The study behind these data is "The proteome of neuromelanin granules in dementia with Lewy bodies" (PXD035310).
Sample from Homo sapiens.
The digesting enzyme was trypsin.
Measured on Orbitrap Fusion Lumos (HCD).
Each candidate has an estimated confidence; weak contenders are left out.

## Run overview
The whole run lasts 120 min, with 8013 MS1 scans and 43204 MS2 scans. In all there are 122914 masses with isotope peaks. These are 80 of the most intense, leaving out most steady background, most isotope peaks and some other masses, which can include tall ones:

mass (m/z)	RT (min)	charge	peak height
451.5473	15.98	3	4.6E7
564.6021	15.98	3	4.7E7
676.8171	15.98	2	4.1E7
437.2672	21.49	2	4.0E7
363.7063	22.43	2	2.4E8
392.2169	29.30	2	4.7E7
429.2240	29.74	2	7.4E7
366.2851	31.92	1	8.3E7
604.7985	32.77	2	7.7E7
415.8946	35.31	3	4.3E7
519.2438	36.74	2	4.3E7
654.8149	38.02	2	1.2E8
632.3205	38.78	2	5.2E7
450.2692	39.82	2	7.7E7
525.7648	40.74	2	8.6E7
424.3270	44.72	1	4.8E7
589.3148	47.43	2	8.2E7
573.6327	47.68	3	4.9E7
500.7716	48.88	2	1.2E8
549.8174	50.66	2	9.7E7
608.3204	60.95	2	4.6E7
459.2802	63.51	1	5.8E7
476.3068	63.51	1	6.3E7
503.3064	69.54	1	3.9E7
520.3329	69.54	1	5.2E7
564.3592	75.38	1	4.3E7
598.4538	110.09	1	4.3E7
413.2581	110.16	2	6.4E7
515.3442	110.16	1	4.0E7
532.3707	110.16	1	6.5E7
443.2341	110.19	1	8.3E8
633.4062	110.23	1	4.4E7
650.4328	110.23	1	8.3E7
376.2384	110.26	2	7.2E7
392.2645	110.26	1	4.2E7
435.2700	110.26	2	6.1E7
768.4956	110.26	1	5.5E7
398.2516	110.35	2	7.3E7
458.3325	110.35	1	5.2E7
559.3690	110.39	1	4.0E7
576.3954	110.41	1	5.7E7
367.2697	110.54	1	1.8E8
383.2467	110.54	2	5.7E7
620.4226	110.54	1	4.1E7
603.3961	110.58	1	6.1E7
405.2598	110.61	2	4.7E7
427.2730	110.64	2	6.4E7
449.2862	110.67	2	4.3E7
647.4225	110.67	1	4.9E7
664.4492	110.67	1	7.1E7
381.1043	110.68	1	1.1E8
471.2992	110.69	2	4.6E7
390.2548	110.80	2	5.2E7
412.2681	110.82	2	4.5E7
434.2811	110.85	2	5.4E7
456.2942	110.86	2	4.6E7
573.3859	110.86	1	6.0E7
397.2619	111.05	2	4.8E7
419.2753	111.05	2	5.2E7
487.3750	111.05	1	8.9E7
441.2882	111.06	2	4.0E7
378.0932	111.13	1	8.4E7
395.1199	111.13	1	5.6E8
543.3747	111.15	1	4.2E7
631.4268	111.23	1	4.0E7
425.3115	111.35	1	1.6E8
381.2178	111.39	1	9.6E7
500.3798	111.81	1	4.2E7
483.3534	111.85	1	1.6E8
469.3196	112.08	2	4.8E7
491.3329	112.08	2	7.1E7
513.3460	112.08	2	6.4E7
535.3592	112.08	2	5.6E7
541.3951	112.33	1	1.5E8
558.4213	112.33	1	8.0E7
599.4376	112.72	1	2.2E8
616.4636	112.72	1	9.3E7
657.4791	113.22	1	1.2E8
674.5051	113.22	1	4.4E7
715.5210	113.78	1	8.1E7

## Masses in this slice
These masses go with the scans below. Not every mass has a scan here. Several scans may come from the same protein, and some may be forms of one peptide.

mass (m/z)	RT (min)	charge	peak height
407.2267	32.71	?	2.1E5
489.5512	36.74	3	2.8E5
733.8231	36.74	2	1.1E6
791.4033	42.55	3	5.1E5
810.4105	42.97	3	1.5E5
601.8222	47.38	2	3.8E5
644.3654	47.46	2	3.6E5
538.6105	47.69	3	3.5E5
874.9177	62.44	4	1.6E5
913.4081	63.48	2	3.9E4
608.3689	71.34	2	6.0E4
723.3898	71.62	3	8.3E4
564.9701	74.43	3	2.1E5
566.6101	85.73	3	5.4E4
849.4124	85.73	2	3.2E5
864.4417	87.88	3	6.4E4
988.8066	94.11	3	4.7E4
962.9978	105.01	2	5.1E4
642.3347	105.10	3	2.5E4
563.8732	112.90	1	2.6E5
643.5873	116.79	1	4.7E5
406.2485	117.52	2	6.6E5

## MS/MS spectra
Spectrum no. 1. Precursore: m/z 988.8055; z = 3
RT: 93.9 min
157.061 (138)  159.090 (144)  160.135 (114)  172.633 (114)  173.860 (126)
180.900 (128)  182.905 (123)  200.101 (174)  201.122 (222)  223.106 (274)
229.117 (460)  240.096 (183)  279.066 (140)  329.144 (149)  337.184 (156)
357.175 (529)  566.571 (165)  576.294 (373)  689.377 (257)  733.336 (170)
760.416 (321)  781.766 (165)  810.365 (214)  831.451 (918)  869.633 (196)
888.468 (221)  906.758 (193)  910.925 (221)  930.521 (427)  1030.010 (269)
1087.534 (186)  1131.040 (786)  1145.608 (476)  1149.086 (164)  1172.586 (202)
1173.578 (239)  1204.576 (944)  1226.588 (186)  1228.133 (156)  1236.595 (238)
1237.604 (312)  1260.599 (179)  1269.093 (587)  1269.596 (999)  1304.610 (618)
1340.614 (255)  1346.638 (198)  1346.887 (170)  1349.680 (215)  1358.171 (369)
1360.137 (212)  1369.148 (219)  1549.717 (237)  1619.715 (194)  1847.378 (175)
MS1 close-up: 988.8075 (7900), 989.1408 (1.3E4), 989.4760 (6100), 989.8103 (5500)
Candidate: VEQAEFSDLNLVAHAN[+0.9840]GGFSVDM[+15.9949]EVLR [tentative]
From: Synapsin-1 (SYN1, P17600), if the peptide is right
Identified fragments:
- a2, 201.122
- b2, 229.117
- int(EQA), 329.144
- b3, 357.175
- y15 2+, 810.365
- y19 2+, 1030.010
- y20 2+, 1087.534
- y21 2+, 1131.040
- y22 2+, 1204.576
- y23 2+, 1269.093
- y23 2+ M+1, 1269.596
- y24 2+, 1304.610
- y12, 1340.614
- y25-NH3 2+, 1360.137

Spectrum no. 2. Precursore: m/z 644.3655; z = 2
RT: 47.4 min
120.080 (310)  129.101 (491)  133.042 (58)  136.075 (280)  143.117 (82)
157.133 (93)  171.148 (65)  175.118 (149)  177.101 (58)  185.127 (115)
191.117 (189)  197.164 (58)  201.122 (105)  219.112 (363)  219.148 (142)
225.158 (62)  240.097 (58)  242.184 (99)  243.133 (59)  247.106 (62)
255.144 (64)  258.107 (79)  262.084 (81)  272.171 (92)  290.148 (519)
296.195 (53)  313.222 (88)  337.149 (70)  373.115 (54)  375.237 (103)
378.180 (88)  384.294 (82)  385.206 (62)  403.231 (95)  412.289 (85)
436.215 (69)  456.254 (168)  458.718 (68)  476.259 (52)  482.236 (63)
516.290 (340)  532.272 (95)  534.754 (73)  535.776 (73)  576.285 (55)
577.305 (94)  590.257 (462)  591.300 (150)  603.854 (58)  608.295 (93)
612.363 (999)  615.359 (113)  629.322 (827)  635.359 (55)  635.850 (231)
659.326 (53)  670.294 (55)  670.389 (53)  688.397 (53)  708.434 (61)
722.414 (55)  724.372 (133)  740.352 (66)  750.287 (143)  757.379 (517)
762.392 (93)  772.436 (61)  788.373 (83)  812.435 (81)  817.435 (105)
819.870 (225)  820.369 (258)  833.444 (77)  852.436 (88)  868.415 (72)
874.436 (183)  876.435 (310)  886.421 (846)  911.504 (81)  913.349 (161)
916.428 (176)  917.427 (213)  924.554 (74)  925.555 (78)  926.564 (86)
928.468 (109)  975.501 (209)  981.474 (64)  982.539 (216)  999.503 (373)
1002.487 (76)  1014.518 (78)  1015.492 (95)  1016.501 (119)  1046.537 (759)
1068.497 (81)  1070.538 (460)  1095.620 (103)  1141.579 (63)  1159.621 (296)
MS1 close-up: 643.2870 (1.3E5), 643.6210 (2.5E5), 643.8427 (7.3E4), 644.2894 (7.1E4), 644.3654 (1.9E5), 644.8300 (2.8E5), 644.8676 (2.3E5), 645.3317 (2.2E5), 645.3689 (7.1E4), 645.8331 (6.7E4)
Candidate: KLAVNM[+15.9949]VPFPR [firm]
From: Tubulin beta-4A chain (TUBB4A, P04350) (or a close relative)
Identified fragments:
- imm. F, 120.080
- y1, 175.118
- b2-NH3, 225.158
- b2, 242.184
- y2-NH3, 255.144
- y2, 272.171
- b3-NH3, 296.195
- b3, 313.222
- a4, 384.294
- b4, 412.289
- y4, 516.290
- precursor-CH4SO 2+, 612.363
- y5, 615.359
- precursor-H2O 2+, 635.359
- precursor-NH3 2+, 635.850
- b7-CH4SO, 708.434
- y6, 762.392
- b7, 772.436
- y7-CH4SO, 812.435
- y7, 876.435
- y8-CH4SO, 911.504
- y8, 975.501
- y9-CH4SO, 982.539
- y9, 1046.537
- y10-CH4SO, 1095.620
- y10, 1159.621
Probable second peptide in the scan: FAALEQPEVER, 2+, precursor 644.83. Ions: b2 219.112, b3 290.148, b4 403.231, b5 532.272, y5 629.322, b7 757.379, b8 886.421, y8 999.503, y9 1070.538, y10 1141.579

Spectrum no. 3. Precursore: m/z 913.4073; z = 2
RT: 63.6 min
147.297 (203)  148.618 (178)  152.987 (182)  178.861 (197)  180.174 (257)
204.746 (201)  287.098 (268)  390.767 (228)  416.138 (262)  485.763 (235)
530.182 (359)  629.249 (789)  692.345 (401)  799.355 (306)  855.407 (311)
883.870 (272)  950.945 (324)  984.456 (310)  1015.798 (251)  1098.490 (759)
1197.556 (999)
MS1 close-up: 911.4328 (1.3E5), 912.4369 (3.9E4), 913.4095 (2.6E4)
Candidate: [+57.0215]-DNENVVNEYSSELEK [fair]
From: Fibrinogen beta chain (FGB, P02675), if the peptide is right
Identified fragments:
- b2, 287.098
- b3, 416.138
- b4, 530.182
- b5, 629.249
- y6, 692.345
- y7, 855.407
- y8, 984.456
- y9, 1098.490
- y10, 1197.556

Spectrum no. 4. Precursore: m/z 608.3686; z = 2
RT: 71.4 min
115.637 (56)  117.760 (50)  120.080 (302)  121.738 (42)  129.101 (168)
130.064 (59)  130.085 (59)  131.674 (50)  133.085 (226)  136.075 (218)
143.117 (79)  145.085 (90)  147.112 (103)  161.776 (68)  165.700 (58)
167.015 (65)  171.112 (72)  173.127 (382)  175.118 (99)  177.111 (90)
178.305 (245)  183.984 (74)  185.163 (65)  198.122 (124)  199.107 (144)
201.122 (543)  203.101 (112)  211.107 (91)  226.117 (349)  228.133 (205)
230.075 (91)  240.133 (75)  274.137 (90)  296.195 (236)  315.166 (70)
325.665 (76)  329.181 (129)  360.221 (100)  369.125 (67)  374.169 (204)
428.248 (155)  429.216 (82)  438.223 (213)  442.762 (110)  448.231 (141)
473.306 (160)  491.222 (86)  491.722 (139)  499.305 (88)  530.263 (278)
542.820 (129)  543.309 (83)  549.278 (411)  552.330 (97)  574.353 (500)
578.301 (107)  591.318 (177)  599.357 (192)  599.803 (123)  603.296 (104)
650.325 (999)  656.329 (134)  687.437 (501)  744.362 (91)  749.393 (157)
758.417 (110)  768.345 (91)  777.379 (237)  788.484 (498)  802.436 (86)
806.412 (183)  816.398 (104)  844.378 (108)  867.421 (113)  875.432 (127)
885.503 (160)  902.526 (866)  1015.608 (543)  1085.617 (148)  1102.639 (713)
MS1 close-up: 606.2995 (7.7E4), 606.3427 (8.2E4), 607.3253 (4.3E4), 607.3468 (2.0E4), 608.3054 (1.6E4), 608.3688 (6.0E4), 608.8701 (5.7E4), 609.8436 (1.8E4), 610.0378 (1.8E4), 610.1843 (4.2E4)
Candidate: ISLNTLTLNVK [firm]
From: Flotillin-1 (FLOT1, O75955)
Identified fragments:
- y1-H2O, 129.101
- y1-NH3, 130.085
- y1, 147.112
- a2, 173.127
- b2, 201.122
- int(LN), 228.133
- b3-H2O, 296.195
- int(SLN), 315.166
- int(LNT), 329.181
- y3, 360.221
- b4, 428.248
- y8-H2O 2+, 442.762
- y4, 473.306
- y9-H2O 2+, 499.305
- y10-H2O 2+, 542.820
- y10-NH3 2+, 543.309
- y5, 574.353
- precursor-H2O 2+, 599.357
- y6, 687.437
- y7, 788.484
- y8-NH3, 885.503
- y8, 902.526
- y9, 1015.608
- y10-NH3, 1085.617
- y10, 1102.639

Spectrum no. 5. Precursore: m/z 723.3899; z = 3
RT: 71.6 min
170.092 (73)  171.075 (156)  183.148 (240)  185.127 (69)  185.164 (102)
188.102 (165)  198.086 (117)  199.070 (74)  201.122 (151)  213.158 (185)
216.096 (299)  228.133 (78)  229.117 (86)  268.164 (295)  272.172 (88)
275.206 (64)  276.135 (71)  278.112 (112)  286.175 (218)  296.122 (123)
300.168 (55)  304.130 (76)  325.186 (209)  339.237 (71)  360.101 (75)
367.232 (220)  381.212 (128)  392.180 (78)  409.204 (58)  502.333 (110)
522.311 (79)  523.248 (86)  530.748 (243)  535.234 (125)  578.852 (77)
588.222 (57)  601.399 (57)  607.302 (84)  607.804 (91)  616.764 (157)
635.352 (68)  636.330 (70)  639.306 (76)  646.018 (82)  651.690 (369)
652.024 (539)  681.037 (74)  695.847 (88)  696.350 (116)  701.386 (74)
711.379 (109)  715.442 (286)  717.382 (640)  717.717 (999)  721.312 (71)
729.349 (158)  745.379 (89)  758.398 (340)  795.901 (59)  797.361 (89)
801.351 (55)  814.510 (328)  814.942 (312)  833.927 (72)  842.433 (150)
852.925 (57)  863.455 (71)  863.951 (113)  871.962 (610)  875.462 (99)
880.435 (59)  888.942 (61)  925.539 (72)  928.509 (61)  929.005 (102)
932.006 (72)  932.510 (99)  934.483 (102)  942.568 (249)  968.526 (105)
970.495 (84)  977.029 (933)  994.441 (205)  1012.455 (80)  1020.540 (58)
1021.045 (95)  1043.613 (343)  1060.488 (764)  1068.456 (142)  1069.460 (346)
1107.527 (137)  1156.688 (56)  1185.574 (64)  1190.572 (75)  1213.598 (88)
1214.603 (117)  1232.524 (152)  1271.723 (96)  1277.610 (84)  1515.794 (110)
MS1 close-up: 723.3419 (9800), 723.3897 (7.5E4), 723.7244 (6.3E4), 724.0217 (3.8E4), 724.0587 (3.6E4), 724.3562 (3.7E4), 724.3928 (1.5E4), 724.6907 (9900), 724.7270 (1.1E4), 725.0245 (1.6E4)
Candidate: QSPINIDEDLTQVNVNLKK [firm]
From: Receptor-type tyrosine-protein phosphatase zeta (PTPRZ1, P23471)
Identified fragments:
- a2, 188.102
- b2-H2O, 198.086
- b2-NH3, 199.070
- int(ID-CO), 201.122
- b2, 216.096
- int(IN), 228.133
- int(ID), 229.117
- y2, 275.206
- b3-NH3, 296.122
- int(PIN), 325.186
- int(DED), 360.101
- b4-NH3, 409.204
- y4, 502.333
- y9 2+, 522.311
- b5-NH3, 523.248
- y10 2+, 578.852
- y5, 601.399
- b6-H2O, 635.352
- b6-NH3, 636.330
- y17 3+, 651.690
- y17 3+ M+1, 652.024
- y6, 715.442
- precursor-H2O 3+, 717.382
- precursor-NH3 3+, 717.717
- y13 2+, 758.398
- y7, 814.510
- y14 2+, 814.942
- y15-NH3 2+, 863.455
- y15-NH3 2+ M+1, 863.951
- y15 2+, 871.962
- y8-NH3, 925.539
- y16 2+, 928.509
- y16 2+ M+1, 929.005
- y8, 942.568
- y17 2+, 977.029
- b9-H2O, 994.441
- b9, 1012.455
- y18 2+, 1020.540
- y18 2+ M+1, 1021.045
- y9, 1043.613
- b10-H2O, 1107.527
- y10, 1156.688
- y11, 1271.723
- y13, 1515.794

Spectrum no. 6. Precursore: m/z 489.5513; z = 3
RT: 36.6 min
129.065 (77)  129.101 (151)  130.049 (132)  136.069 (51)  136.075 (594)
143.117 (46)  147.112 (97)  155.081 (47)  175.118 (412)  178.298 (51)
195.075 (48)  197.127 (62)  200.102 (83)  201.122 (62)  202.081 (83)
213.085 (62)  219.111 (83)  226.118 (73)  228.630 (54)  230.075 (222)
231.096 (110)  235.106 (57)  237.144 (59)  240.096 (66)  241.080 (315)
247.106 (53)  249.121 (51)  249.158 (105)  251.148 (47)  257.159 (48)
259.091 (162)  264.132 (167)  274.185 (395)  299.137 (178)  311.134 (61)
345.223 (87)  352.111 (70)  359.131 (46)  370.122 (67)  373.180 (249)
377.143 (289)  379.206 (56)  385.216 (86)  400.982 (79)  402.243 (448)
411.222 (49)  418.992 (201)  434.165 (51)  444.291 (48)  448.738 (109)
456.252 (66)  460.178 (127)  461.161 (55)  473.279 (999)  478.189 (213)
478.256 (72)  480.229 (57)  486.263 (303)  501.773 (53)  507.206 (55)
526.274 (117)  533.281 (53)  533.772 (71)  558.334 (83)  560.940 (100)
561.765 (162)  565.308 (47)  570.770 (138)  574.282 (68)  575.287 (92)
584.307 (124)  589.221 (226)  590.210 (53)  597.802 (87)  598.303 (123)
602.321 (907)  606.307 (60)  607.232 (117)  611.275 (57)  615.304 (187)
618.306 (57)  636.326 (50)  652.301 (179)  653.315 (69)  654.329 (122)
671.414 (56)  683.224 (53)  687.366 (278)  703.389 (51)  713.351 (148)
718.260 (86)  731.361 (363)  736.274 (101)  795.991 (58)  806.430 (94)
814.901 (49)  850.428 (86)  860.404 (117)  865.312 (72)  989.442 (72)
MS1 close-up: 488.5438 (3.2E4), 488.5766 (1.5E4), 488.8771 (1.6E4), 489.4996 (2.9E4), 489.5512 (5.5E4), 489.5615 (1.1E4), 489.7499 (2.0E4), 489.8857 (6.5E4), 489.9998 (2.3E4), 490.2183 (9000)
Candidate: NDFTEEEEAQVR [firm]
From: S-phase kinase-associated protein 1 (SKP1, P63208)
Identified fragments:
- y1, 175.118
- int(AQ), 200.102
- a2, 202.081
- int(TE-H2O), 213.085
- y4-NH3 2+, 228.630
- b2, 230.075
- int(TE), 231.096
- y4 2+, 237.144
- int(EE-H2O), 241.080
- int(FT), 249.121
- y2-NH3, 257.159
- int(EE), 259.091
- y2, 274.185
- b3-H2O, 359.131
- b3, 377.143
- y3-NH3, 385.216
- y3, 402.243
- y4-NH3, 456.252
- b4-H2O, 460.178
- b4-NH3, 461.161
- y4, 473.279
- b4, 478.189
- int(FTEE), 507.206
- y5-H2O, 584.307
- b5-H2O, 589.221
- b5-NH3, 590.210
- y5, 602.321
- b5, 607.232
- y6-H2O, 713.351
- b6-H2O, 718.260
- y6, 731.361
- b6, 736.274
- y7, 860.404
- b7, 865.312
- y8, 989.442

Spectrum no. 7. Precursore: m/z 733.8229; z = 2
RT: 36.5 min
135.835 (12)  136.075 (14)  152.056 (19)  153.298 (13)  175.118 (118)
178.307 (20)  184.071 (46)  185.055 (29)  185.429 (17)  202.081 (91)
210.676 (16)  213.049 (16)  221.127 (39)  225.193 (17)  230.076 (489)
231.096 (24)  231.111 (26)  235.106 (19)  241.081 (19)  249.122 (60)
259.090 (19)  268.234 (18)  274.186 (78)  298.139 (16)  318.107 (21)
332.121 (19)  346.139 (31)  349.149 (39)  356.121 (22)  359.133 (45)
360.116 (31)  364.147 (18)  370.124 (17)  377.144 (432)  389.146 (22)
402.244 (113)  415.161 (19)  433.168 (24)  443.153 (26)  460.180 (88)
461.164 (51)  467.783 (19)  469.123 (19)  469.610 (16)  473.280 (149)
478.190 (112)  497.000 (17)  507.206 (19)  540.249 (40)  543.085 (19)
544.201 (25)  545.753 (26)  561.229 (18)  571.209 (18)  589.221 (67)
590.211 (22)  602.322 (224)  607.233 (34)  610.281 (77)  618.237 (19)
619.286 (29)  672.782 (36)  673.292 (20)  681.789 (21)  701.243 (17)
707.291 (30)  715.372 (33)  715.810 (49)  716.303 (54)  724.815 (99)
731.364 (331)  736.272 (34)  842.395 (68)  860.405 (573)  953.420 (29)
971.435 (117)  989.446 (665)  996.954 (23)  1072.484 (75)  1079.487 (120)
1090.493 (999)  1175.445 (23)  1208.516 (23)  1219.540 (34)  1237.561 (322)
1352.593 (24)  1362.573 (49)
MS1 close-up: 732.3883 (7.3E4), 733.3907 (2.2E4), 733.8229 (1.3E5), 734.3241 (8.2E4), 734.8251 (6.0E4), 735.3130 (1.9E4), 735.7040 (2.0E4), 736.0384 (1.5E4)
The same neutral mass as scan 6, at another charge and at about the same time. Recurring here: scan 6's y1, y2, y3, y4, y5, y6, y7 and y8.
Candidate: NDFTEEEEAQVR [firm]
From: S-phase kinase-associated protein 1 (SKP1, P63208)
Identified fragments:
- y1, 175.118
- a2, 202.081
- b2-NH3, 213.049
- int(FT-CO), 221.127
- b2, 230.076
- int(TE), 231.096
- int(FT-H2O), 231.111
- int(EE-H2O), 241.081
- int(FT), 249.122
- int(EE), 259.090
- y2, 274.186
- int(DFT-H2O), 346.139
- a3, 349.149
- b3-H2O, 359.133
- b3-NH3, 360.116
- int(DFT), 364.147
- b3, 377.144
- y3, 402.244
- b4-H2O, 460.180
- b4-NH3, 461.164
- y4, 473.280
- b4, 478.190
- int(FTEE), 507.206
- y9 2+, 545.753
- b5-H2O, 589.221
- b5-NH3, 590.211
- y5, 602.322
- b5, 607.233
- y10-H2O 2+, 610.281
- y10 2+, 619.286
- precursor-H2O 2+, 724.815
- y6, 731.364
- b6, 736.272
- y7-H2O, 842.395
- y7, 860.405
- y8-H2O, 971.435
- y8, 989.446
- y9-H2O, 1072.484
- y9, 1090.493
- b10-H2O, 1175.445
- y10, 1237.561
- y11, 1352.593

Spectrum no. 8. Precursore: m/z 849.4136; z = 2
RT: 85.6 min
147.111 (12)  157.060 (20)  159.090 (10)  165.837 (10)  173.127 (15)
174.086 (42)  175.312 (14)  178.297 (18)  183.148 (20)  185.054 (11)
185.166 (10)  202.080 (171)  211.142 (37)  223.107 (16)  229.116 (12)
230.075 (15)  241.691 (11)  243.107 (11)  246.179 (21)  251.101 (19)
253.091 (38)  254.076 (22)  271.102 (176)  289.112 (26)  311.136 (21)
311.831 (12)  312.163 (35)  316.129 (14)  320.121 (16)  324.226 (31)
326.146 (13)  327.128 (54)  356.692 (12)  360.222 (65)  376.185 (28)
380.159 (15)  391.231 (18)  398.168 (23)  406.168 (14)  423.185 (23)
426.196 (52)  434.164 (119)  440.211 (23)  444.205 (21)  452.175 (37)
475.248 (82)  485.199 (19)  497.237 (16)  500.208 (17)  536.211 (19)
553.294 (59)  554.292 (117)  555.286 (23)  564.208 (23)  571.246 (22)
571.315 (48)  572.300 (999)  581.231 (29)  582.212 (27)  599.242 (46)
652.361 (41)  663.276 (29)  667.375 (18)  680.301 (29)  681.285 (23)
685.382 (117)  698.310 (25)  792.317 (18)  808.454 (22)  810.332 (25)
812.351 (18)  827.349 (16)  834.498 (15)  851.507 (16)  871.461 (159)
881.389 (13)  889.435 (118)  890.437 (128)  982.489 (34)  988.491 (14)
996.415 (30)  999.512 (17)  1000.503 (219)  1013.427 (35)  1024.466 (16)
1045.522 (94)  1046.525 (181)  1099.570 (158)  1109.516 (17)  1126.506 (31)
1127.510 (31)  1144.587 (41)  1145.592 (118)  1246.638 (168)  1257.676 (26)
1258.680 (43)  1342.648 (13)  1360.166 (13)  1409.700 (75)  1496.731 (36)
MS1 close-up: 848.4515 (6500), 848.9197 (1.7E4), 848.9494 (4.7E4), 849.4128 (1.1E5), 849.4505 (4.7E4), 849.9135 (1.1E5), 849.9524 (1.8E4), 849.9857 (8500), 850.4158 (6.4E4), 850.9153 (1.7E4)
Candidate: NSSYFVEWIPN[+0.9840]NVK [firm]
From: Tubulin beta-4A chain (TUBB4A, P04350) (or a close relative)
Identified fragments:
- y1, 147.111
- imm. W, 159.090
- a2, 174.086
- int(IP-CO), 183.148
- b2-NH3, 185.054
- b2, 202.080
- int(IP), 211.142
- int(SY-CO), 223.107
- int(VE), 229.116
- int(N[+0.9840]N), 230.075
- y2, 246.179
- int(SY), 251.101
- b3-H2O, 271.102
- b3, 289.112
- int(YF), 311.136
- int(EW), 316.129
- int(PN[+0.9840]N), 327.128
- y3, 360.222
- int(FVE), 376.185
- int(SYF-H2O), 380.159
- int(SYF), 398.168
- int(PN[+0.9840]NV), 426.196
- b4-H2O, 434.164
- int(IPN[+0.9840]N), 440.211
- b4, 452.175
- y4, 475.248
- int(SSYF), 485.199
- int(SYFV), 497.237
- a5, 571.246
- y5, 572.300
- b5-H2O, 581.231
- b5-NH3, 582.212
- b5, 599.242
- b6-H2O, 680.301
- b6-NH3, 681.285
- y6, 685.382
- b6, 698.310
- b7-NH3, 810.332
- b7, 827.349
- y7, 871.461
- y8-H2O, 982.489
- y8, 1000.503
- b8, 1013.427
- y9, 1099.570
- b9, 1126.506
- b9 M+1, 1127.510
- y10, 1246.638
- y11, 1409.700
- y12, 1496.731

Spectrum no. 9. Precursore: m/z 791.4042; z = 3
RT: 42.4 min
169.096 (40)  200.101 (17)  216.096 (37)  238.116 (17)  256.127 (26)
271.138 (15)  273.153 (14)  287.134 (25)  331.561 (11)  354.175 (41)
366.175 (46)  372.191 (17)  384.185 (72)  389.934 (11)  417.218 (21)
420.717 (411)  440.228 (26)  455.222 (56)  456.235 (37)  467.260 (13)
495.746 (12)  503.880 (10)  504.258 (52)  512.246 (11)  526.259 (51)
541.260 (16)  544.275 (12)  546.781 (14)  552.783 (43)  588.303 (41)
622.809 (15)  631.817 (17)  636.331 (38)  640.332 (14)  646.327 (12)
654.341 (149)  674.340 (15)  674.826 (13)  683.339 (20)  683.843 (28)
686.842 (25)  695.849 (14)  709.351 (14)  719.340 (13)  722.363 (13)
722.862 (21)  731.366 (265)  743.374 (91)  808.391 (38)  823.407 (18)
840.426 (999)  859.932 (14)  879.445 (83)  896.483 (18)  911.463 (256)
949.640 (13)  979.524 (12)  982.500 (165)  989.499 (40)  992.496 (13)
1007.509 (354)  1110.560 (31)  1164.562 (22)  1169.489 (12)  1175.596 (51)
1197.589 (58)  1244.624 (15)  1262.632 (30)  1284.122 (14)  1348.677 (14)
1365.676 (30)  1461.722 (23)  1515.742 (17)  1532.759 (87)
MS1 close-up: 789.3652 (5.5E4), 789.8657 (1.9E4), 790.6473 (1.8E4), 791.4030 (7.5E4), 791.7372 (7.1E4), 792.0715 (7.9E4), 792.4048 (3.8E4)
Candidate: LPSPTSAPQQPASQAAPPTQGQGR [good]
From: Synapsin-1 (SYN1, P17600)
Identified fragments:
- int(AP), 169.096
- int(QA), 200.101
- int(SQ), 216.096
- int(SAP-H2O), 238.116
- int(SAP), 256.127
- int(QAA), 271.138
- int(ASQ), 287.134
- int(PQQ), 354.175
- y7 2+, 372.191
- int(SAPQ), 384.185
- y4, 417.218
- y8 2+, 420.717
- int(PASQA), 455.222
- y9 2+, 456.235
- int(PTQGQ), 512.246
- int(PASQAA), 526.259
- int(PSPTSA), 541.260
- y11-H2O 2+, 546.781
- b7-H2O, 636.331
- y6, 646.327
- b7, 654.341
- y14-H2O 2+, 674.340
- y14-NH3 2+, 674.826
- y14 2+, 683.339
- y14 2+ M+1, 683.843
- y7, 743.374
- y8-NH3, 823.407
- y8, 840.426
- y17 2+, 859.932
- b9, 879.445
- y9, 911.463
- y10, 982.500
- b10, 1007.509
- y11, 1110.560
- b12, 1175.596
- y12, 1197.589
- b13-H2O, 1244.624
- b13, 1262.632
- y14, 1365.676
- b15, 1461.722
- b16-NH3, 1515.742
- b16, 1532.759

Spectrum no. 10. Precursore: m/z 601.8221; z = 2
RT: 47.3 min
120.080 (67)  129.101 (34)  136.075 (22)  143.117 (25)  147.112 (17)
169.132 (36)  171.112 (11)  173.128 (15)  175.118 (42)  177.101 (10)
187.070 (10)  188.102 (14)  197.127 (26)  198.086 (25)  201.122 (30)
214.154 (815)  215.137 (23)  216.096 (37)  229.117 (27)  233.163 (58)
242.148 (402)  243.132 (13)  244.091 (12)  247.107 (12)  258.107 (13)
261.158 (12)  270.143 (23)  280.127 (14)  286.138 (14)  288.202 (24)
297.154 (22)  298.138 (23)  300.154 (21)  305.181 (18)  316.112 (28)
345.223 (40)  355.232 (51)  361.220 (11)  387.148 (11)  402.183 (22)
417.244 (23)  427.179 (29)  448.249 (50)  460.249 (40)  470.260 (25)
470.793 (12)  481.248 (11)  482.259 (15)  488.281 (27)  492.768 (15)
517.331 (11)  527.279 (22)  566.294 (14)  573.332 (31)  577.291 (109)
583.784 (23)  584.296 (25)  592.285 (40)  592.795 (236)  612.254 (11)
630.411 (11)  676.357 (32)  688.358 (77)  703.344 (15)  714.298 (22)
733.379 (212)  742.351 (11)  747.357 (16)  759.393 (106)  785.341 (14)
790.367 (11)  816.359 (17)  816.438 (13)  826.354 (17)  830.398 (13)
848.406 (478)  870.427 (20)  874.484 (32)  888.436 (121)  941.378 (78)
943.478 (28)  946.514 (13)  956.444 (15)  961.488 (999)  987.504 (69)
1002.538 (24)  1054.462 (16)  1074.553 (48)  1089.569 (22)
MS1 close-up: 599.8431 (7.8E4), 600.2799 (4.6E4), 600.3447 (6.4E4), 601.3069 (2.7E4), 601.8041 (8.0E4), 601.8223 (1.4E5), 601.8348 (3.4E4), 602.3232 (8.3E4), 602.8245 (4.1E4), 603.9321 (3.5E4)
Candidate: [+57.0215]-AIIDGVESVSR [tentative]
From: Receptor-type tyrosine-protein phosphatase zeta (PTPRZ1, P23471), if the peptide is right
Identified fragments:
- y1, 175.118
- int(ID-CO), 201.122
- a2, 214.154
- int(ID), 229.117
- b2, 242.148
- int(IDG), 286.138
- b3, 355.232
- y3, 361.220
- y4, 448.249
- b4, 470.260
- y9 2+, 481.248
- b5, 527.279
- y5, 577.291
- y6, 676.357
- y7, 733.379
- y8-H2O, 830.398
- y8, 848.406
- y9-H2O, 943.478
- y9, 961.488

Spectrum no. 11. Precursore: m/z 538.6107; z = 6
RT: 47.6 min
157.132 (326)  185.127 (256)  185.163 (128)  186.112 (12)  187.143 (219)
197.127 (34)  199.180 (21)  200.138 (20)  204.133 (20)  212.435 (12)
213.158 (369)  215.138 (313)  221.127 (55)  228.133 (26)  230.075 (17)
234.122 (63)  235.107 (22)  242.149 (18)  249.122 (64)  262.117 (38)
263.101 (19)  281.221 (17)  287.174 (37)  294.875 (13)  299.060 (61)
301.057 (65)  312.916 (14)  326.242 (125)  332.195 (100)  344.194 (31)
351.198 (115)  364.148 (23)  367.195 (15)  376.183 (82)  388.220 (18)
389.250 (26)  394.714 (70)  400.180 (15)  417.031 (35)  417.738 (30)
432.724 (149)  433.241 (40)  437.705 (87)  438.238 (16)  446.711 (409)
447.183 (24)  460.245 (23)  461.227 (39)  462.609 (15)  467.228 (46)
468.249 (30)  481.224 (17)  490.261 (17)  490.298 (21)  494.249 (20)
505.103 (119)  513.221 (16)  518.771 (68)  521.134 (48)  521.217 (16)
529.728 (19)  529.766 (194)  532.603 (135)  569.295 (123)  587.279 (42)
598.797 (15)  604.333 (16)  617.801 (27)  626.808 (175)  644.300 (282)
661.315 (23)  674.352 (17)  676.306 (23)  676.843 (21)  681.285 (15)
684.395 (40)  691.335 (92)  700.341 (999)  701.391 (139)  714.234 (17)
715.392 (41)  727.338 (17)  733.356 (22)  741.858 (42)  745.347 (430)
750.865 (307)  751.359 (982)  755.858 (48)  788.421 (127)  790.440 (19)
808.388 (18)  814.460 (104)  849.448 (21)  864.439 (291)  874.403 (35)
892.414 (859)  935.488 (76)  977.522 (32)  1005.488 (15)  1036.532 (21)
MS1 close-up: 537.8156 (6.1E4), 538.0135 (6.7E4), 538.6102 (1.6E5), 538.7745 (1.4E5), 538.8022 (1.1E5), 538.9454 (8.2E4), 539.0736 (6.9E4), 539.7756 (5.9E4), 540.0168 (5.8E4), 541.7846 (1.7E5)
Candidate: unassigned

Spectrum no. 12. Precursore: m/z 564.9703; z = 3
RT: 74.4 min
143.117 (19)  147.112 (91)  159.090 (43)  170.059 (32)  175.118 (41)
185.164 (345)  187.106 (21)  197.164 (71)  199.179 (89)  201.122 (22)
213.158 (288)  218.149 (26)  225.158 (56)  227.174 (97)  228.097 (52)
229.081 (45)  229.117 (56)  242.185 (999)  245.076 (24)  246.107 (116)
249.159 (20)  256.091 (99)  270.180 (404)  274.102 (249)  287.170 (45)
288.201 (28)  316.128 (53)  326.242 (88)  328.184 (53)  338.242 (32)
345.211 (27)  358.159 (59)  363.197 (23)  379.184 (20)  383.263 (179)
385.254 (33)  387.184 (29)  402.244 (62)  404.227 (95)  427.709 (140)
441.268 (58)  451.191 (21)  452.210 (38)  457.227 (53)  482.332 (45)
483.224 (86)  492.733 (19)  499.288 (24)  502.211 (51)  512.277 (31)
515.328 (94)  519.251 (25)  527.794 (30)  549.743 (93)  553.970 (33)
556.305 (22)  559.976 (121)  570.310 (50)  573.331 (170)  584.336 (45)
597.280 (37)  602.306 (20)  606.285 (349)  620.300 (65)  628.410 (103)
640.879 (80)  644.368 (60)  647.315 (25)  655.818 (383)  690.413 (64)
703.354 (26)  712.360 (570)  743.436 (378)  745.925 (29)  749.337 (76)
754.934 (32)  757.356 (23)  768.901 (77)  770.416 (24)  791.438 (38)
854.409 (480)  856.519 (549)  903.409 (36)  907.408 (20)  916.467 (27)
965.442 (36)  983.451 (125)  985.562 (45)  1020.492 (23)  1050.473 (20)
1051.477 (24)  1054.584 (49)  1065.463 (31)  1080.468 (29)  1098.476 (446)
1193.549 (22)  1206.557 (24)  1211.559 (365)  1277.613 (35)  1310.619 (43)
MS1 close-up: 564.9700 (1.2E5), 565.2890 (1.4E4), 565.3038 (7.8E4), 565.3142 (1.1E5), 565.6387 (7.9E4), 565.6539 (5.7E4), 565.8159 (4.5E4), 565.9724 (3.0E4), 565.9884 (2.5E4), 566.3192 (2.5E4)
Candidate: [+57.0215]-VLLVIDEPHTDWAK [fair]
From: Synapsin-1 (SYN1, P17600), if the peptide is right
Identified fragments:
- y1, 147.112
- imm. W, 159.090
- int(LV-CO), 185.164
- int(LL-CO), 199.179
- y2-NH3, 201.122
- int(LV), 213.158
- y2, 218.149
- int(LL), 227.174
- int(ID), 229.117
- a2, 242.185
- int(DE), 245.076
- b2, 270.180
- int(LLV), 326.242
- int(VID), 328.184
- int(IDE), 358.159
- y6 2+, 379.184
- b3, 383.263
- y3, 404.227
- y7 2+, 427.709
- int(LVID), 441.268
- int(PHTD), 451.191
- int(VIDE), 457.227
- b4, 482.332
- y8-H2O 2+, 483.224
- y4, 519.251
- y9 2+, 549.743
- y10-H2O 2+, 597.280
- y10 2+, 606.285
- y5, 620.300
- y11 2+, 655.818
- y12-H2O 2+, 703.354
- y12 2+, 712.360
- y6, 757.356
- y13 2+, 768.901
- y7, 854.409
- y8-H2O, 965.442
- y8, 983.451
- y9-H2O, 1080.468
- y9, 1098.476
- y10-H2O, 1193.549
- y10, 1211.559
- y11, 1310.619

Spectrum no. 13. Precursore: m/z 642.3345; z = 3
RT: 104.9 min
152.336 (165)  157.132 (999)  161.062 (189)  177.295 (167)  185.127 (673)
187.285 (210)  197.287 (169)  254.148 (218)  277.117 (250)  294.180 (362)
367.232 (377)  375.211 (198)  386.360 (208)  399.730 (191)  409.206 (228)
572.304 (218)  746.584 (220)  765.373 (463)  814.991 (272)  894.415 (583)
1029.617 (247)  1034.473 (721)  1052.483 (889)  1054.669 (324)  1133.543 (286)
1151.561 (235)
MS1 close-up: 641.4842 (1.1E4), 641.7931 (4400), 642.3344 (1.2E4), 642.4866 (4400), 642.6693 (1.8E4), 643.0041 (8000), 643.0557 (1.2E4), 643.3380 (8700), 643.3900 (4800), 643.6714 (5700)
Candidate: ALSILFEVGTEENLDFK [good]
From: Receptor-type tyrosine-protein phosphatase zeta (PTPRZ1, P23471)
Identified fragments:
- a2, 157.132
- b2, 185.127
- b3-H2O, 254.148
- int(FE), 277.117
- y2, 294.180
- b4-H2O, 367.232
- y3, 409.206
- y6, 765.373
- y7, 894.415
- y9-H2O, 1034.473
- y9, 1052.483
- y10-H2O, 1133.543
- y10, 1151.561

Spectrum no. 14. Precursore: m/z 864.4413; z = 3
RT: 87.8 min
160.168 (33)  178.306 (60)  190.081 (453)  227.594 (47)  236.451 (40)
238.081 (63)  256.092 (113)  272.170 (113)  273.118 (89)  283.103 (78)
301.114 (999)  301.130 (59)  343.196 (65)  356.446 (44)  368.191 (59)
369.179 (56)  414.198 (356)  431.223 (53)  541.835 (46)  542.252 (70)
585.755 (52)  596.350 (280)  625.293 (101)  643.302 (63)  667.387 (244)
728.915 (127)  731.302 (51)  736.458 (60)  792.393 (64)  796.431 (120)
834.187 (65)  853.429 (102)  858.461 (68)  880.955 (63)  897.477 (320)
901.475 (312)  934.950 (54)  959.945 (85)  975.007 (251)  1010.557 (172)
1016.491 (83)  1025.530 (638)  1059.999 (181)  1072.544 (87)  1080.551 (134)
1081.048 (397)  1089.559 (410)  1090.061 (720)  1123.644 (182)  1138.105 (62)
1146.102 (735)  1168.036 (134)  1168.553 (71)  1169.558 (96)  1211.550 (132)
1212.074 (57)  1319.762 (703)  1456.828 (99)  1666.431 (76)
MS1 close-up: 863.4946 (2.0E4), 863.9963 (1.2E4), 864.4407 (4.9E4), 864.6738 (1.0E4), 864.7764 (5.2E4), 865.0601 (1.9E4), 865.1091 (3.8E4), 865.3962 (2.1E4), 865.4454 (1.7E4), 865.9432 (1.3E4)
Candidate: [+57.0215]-DQLQTFSEEHPVLLTEAPLNPR [fair]; else D[+57.0215]QLQTFSEEHPVLLTEAPLNPR [speculative]
The doubt is over which residue is modified.
From: Alpha-centractin (ACTR1A, P61163), if the peptide is right
Identified fragments for the first candidate:
- y2, 272.170
- a2, 273.118
- b2-H2O, 283.103
- b2, 301.114
- int(LQT), 343.196
- b3, 414.198
- b4, 542.252
- y5, 596.350
- b5-H2O, 625.293
- b5, 643.302
- y6, 667.387
- y13 2+, 728.915
- y7, 796.431
- y8, 897.477
- y16 2+, 901.475
- y17 2+, 975.007
- y9, 1010.557
- y18 2+, 1025.530
- y19-H2O 2+, 1080.551
- y19-NH3 2+, 1081.048
- y19 2+, 1089.559
- y19 2+ M+1, 1090.061
- y10, 1123.644
- y20 2+, 1146.102
- y12, 1319.762
- y13, 1456.828

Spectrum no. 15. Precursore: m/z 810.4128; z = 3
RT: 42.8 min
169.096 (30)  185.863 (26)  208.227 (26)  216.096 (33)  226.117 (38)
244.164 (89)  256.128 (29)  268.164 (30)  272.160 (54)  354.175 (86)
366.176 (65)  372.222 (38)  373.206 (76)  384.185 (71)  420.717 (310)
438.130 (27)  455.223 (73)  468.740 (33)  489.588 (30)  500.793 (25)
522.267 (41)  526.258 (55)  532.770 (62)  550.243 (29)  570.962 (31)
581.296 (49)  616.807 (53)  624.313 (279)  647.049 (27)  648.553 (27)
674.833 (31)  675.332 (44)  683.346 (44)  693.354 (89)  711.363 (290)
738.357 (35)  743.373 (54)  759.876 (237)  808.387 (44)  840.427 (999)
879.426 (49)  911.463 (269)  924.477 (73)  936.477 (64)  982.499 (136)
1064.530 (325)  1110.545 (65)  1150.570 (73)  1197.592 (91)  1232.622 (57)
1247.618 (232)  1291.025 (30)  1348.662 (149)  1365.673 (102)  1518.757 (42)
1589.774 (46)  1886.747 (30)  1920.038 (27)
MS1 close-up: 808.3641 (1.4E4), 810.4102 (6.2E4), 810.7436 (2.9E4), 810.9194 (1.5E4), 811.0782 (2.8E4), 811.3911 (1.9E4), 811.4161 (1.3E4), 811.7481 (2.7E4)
Candidate: [+57.0215]-LPSPTSAPQQPASQAAPPTQGQGR [speculative]
From: Synapsin-1 (SYN1, P17600), if the peptide is right
Identified fragments:
- int(AP), 169.096
- int(SQ), 216.096
- int(PQ), 226.117
- int(SAP), 256.128
- b2, 268.164
- int(PQQ), 354.175
- int(SAPQ), 384.185
- y8 2+, 420.717
- int(PASQA), 455.223
- int(PQQPA), 522.267
- int(PASQAA), 526.258
- y14-NH3 2+, 674.833
- y14-NH3 2+ M+1, 675.332
- y14 2+, 683.346
- b7-H2O, 693.354
- b7, 711.363
- y15-H2O 2+, 738.357
- y7, 743.373
- y8, 840.427
- y9, 911.463
- b9, 936.477
- y10, 982.499
- b10, 1064.530
- y11, 1110.545
- y12, 1197.592
- b12, 1232.622
- y14-NH3, 1348.662
- y14, 1365.673
- b15, 1518.757
- b16, 1589.774

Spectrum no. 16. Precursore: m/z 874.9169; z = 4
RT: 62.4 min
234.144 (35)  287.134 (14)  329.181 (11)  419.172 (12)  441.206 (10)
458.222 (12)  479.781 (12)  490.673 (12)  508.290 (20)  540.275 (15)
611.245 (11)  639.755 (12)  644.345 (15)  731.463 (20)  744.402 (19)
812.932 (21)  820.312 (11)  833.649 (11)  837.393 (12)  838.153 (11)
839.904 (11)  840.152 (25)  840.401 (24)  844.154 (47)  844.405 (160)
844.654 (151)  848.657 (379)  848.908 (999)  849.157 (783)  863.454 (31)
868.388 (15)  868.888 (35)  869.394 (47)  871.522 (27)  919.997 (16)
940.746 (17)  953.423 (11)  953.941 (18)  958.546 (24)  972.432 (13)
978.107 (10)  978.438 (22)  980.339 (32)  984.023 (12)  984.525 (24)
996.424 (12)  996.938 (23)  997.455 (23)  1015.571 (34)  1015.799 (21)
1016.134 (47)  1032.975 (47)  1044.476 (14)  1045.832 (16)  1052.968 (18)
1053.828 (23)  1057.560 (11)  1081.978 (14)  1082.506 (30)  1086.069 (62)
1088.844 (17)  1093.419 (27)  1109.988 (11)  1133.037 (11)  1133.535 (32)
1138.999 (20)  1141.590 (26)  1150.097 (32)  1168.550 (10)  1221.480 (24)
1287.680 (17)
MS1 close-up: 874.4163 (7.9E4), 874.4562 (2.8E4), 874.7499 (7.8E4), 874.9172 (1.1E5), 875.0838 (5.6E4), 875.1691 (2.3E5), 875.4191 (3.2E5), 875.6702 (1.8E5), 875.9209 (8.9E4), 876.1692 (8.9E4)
Candidate: no peptide assigned

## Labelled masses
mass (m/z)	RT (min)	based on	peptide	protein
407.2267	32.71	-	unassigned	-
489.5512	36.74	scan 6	NDFTEEEEAQVR	SKP1
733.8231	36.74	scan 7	NDFTEEEEAQVR	SKP1
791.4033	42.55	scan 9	LPSPTSAPQQPASQAAPPTQGQGR	SYN1
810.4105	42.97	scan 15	[+57.0215]-LPSPTSAPQQPASQAAPPTQGQGR (only a guess)	SYN1, if the peptide is right
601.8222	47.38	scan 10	[+57.0215]-AIIDGVESVSR (uncertain)	PTPRZ1, if the peptide is right
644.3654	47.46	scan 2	KLAVNM[+15.9949]VPFPR	TUBB4A (or a close relative)
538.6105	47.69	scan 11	unassigned	-
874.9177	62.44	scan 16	unassigned	-
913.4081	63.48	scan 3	[+57.0215]-DNENVVNEYSSELEK (uncertain)	FGB, if the peptide is right
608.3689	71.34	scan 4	ISLNTLTLNVK	FLOT1
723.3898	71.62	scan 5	QSPINIDEDLTQVNVNLKK	PTPRZ1
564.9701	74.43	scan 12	[+57.0215]-VLLVIDEPHTDWAK (uncertain)	SYN1, if the peptide is right
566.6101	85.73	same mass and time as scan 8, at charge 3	NSSYFVEWIPN[+0.9840]NVK	TUBB4A (or a close relative)
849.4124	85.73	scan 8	NSSYFVEWIPN[+0.9840]NVK	TUBB4A (or a close relative)
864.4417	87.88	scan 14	[+57.0215]-DQLQTFSEEHPVLLTEAPLNPR (uncertain)	ACTR1A, if the peptide is right
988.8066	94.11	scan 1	VEQAEFSDLNLVAHAN[+0.9840]GGFSVDM[+15.9949]EVLR (only a guess)	SYN1, if the peptide is right
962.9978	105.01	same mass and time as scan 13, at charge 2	ALSILFEVGTEENLDFK	PTPRZ1
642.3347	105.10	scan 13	ALSILFEVGTEENLDFK	PTPRZ1
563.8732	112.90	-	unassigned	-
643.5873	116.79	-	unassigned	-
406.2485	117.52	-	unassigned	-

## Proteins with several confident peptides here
- Scans 2 and 8: 2 peptides of Tubulin beta-4A chain (TUBB4A, P04350). These scans cover residues 252-262 and 337-350 of its 444 residues. Each could also come from a close relative.
- Scans 5 and 13: 2 peptides of Receptor-type tyrosine-protein phosphatase zeta (PTPRZ1, P23471). These scans cover residues 61-79 and 178-194 of its 2315 residues. Scan 10 may belong here too.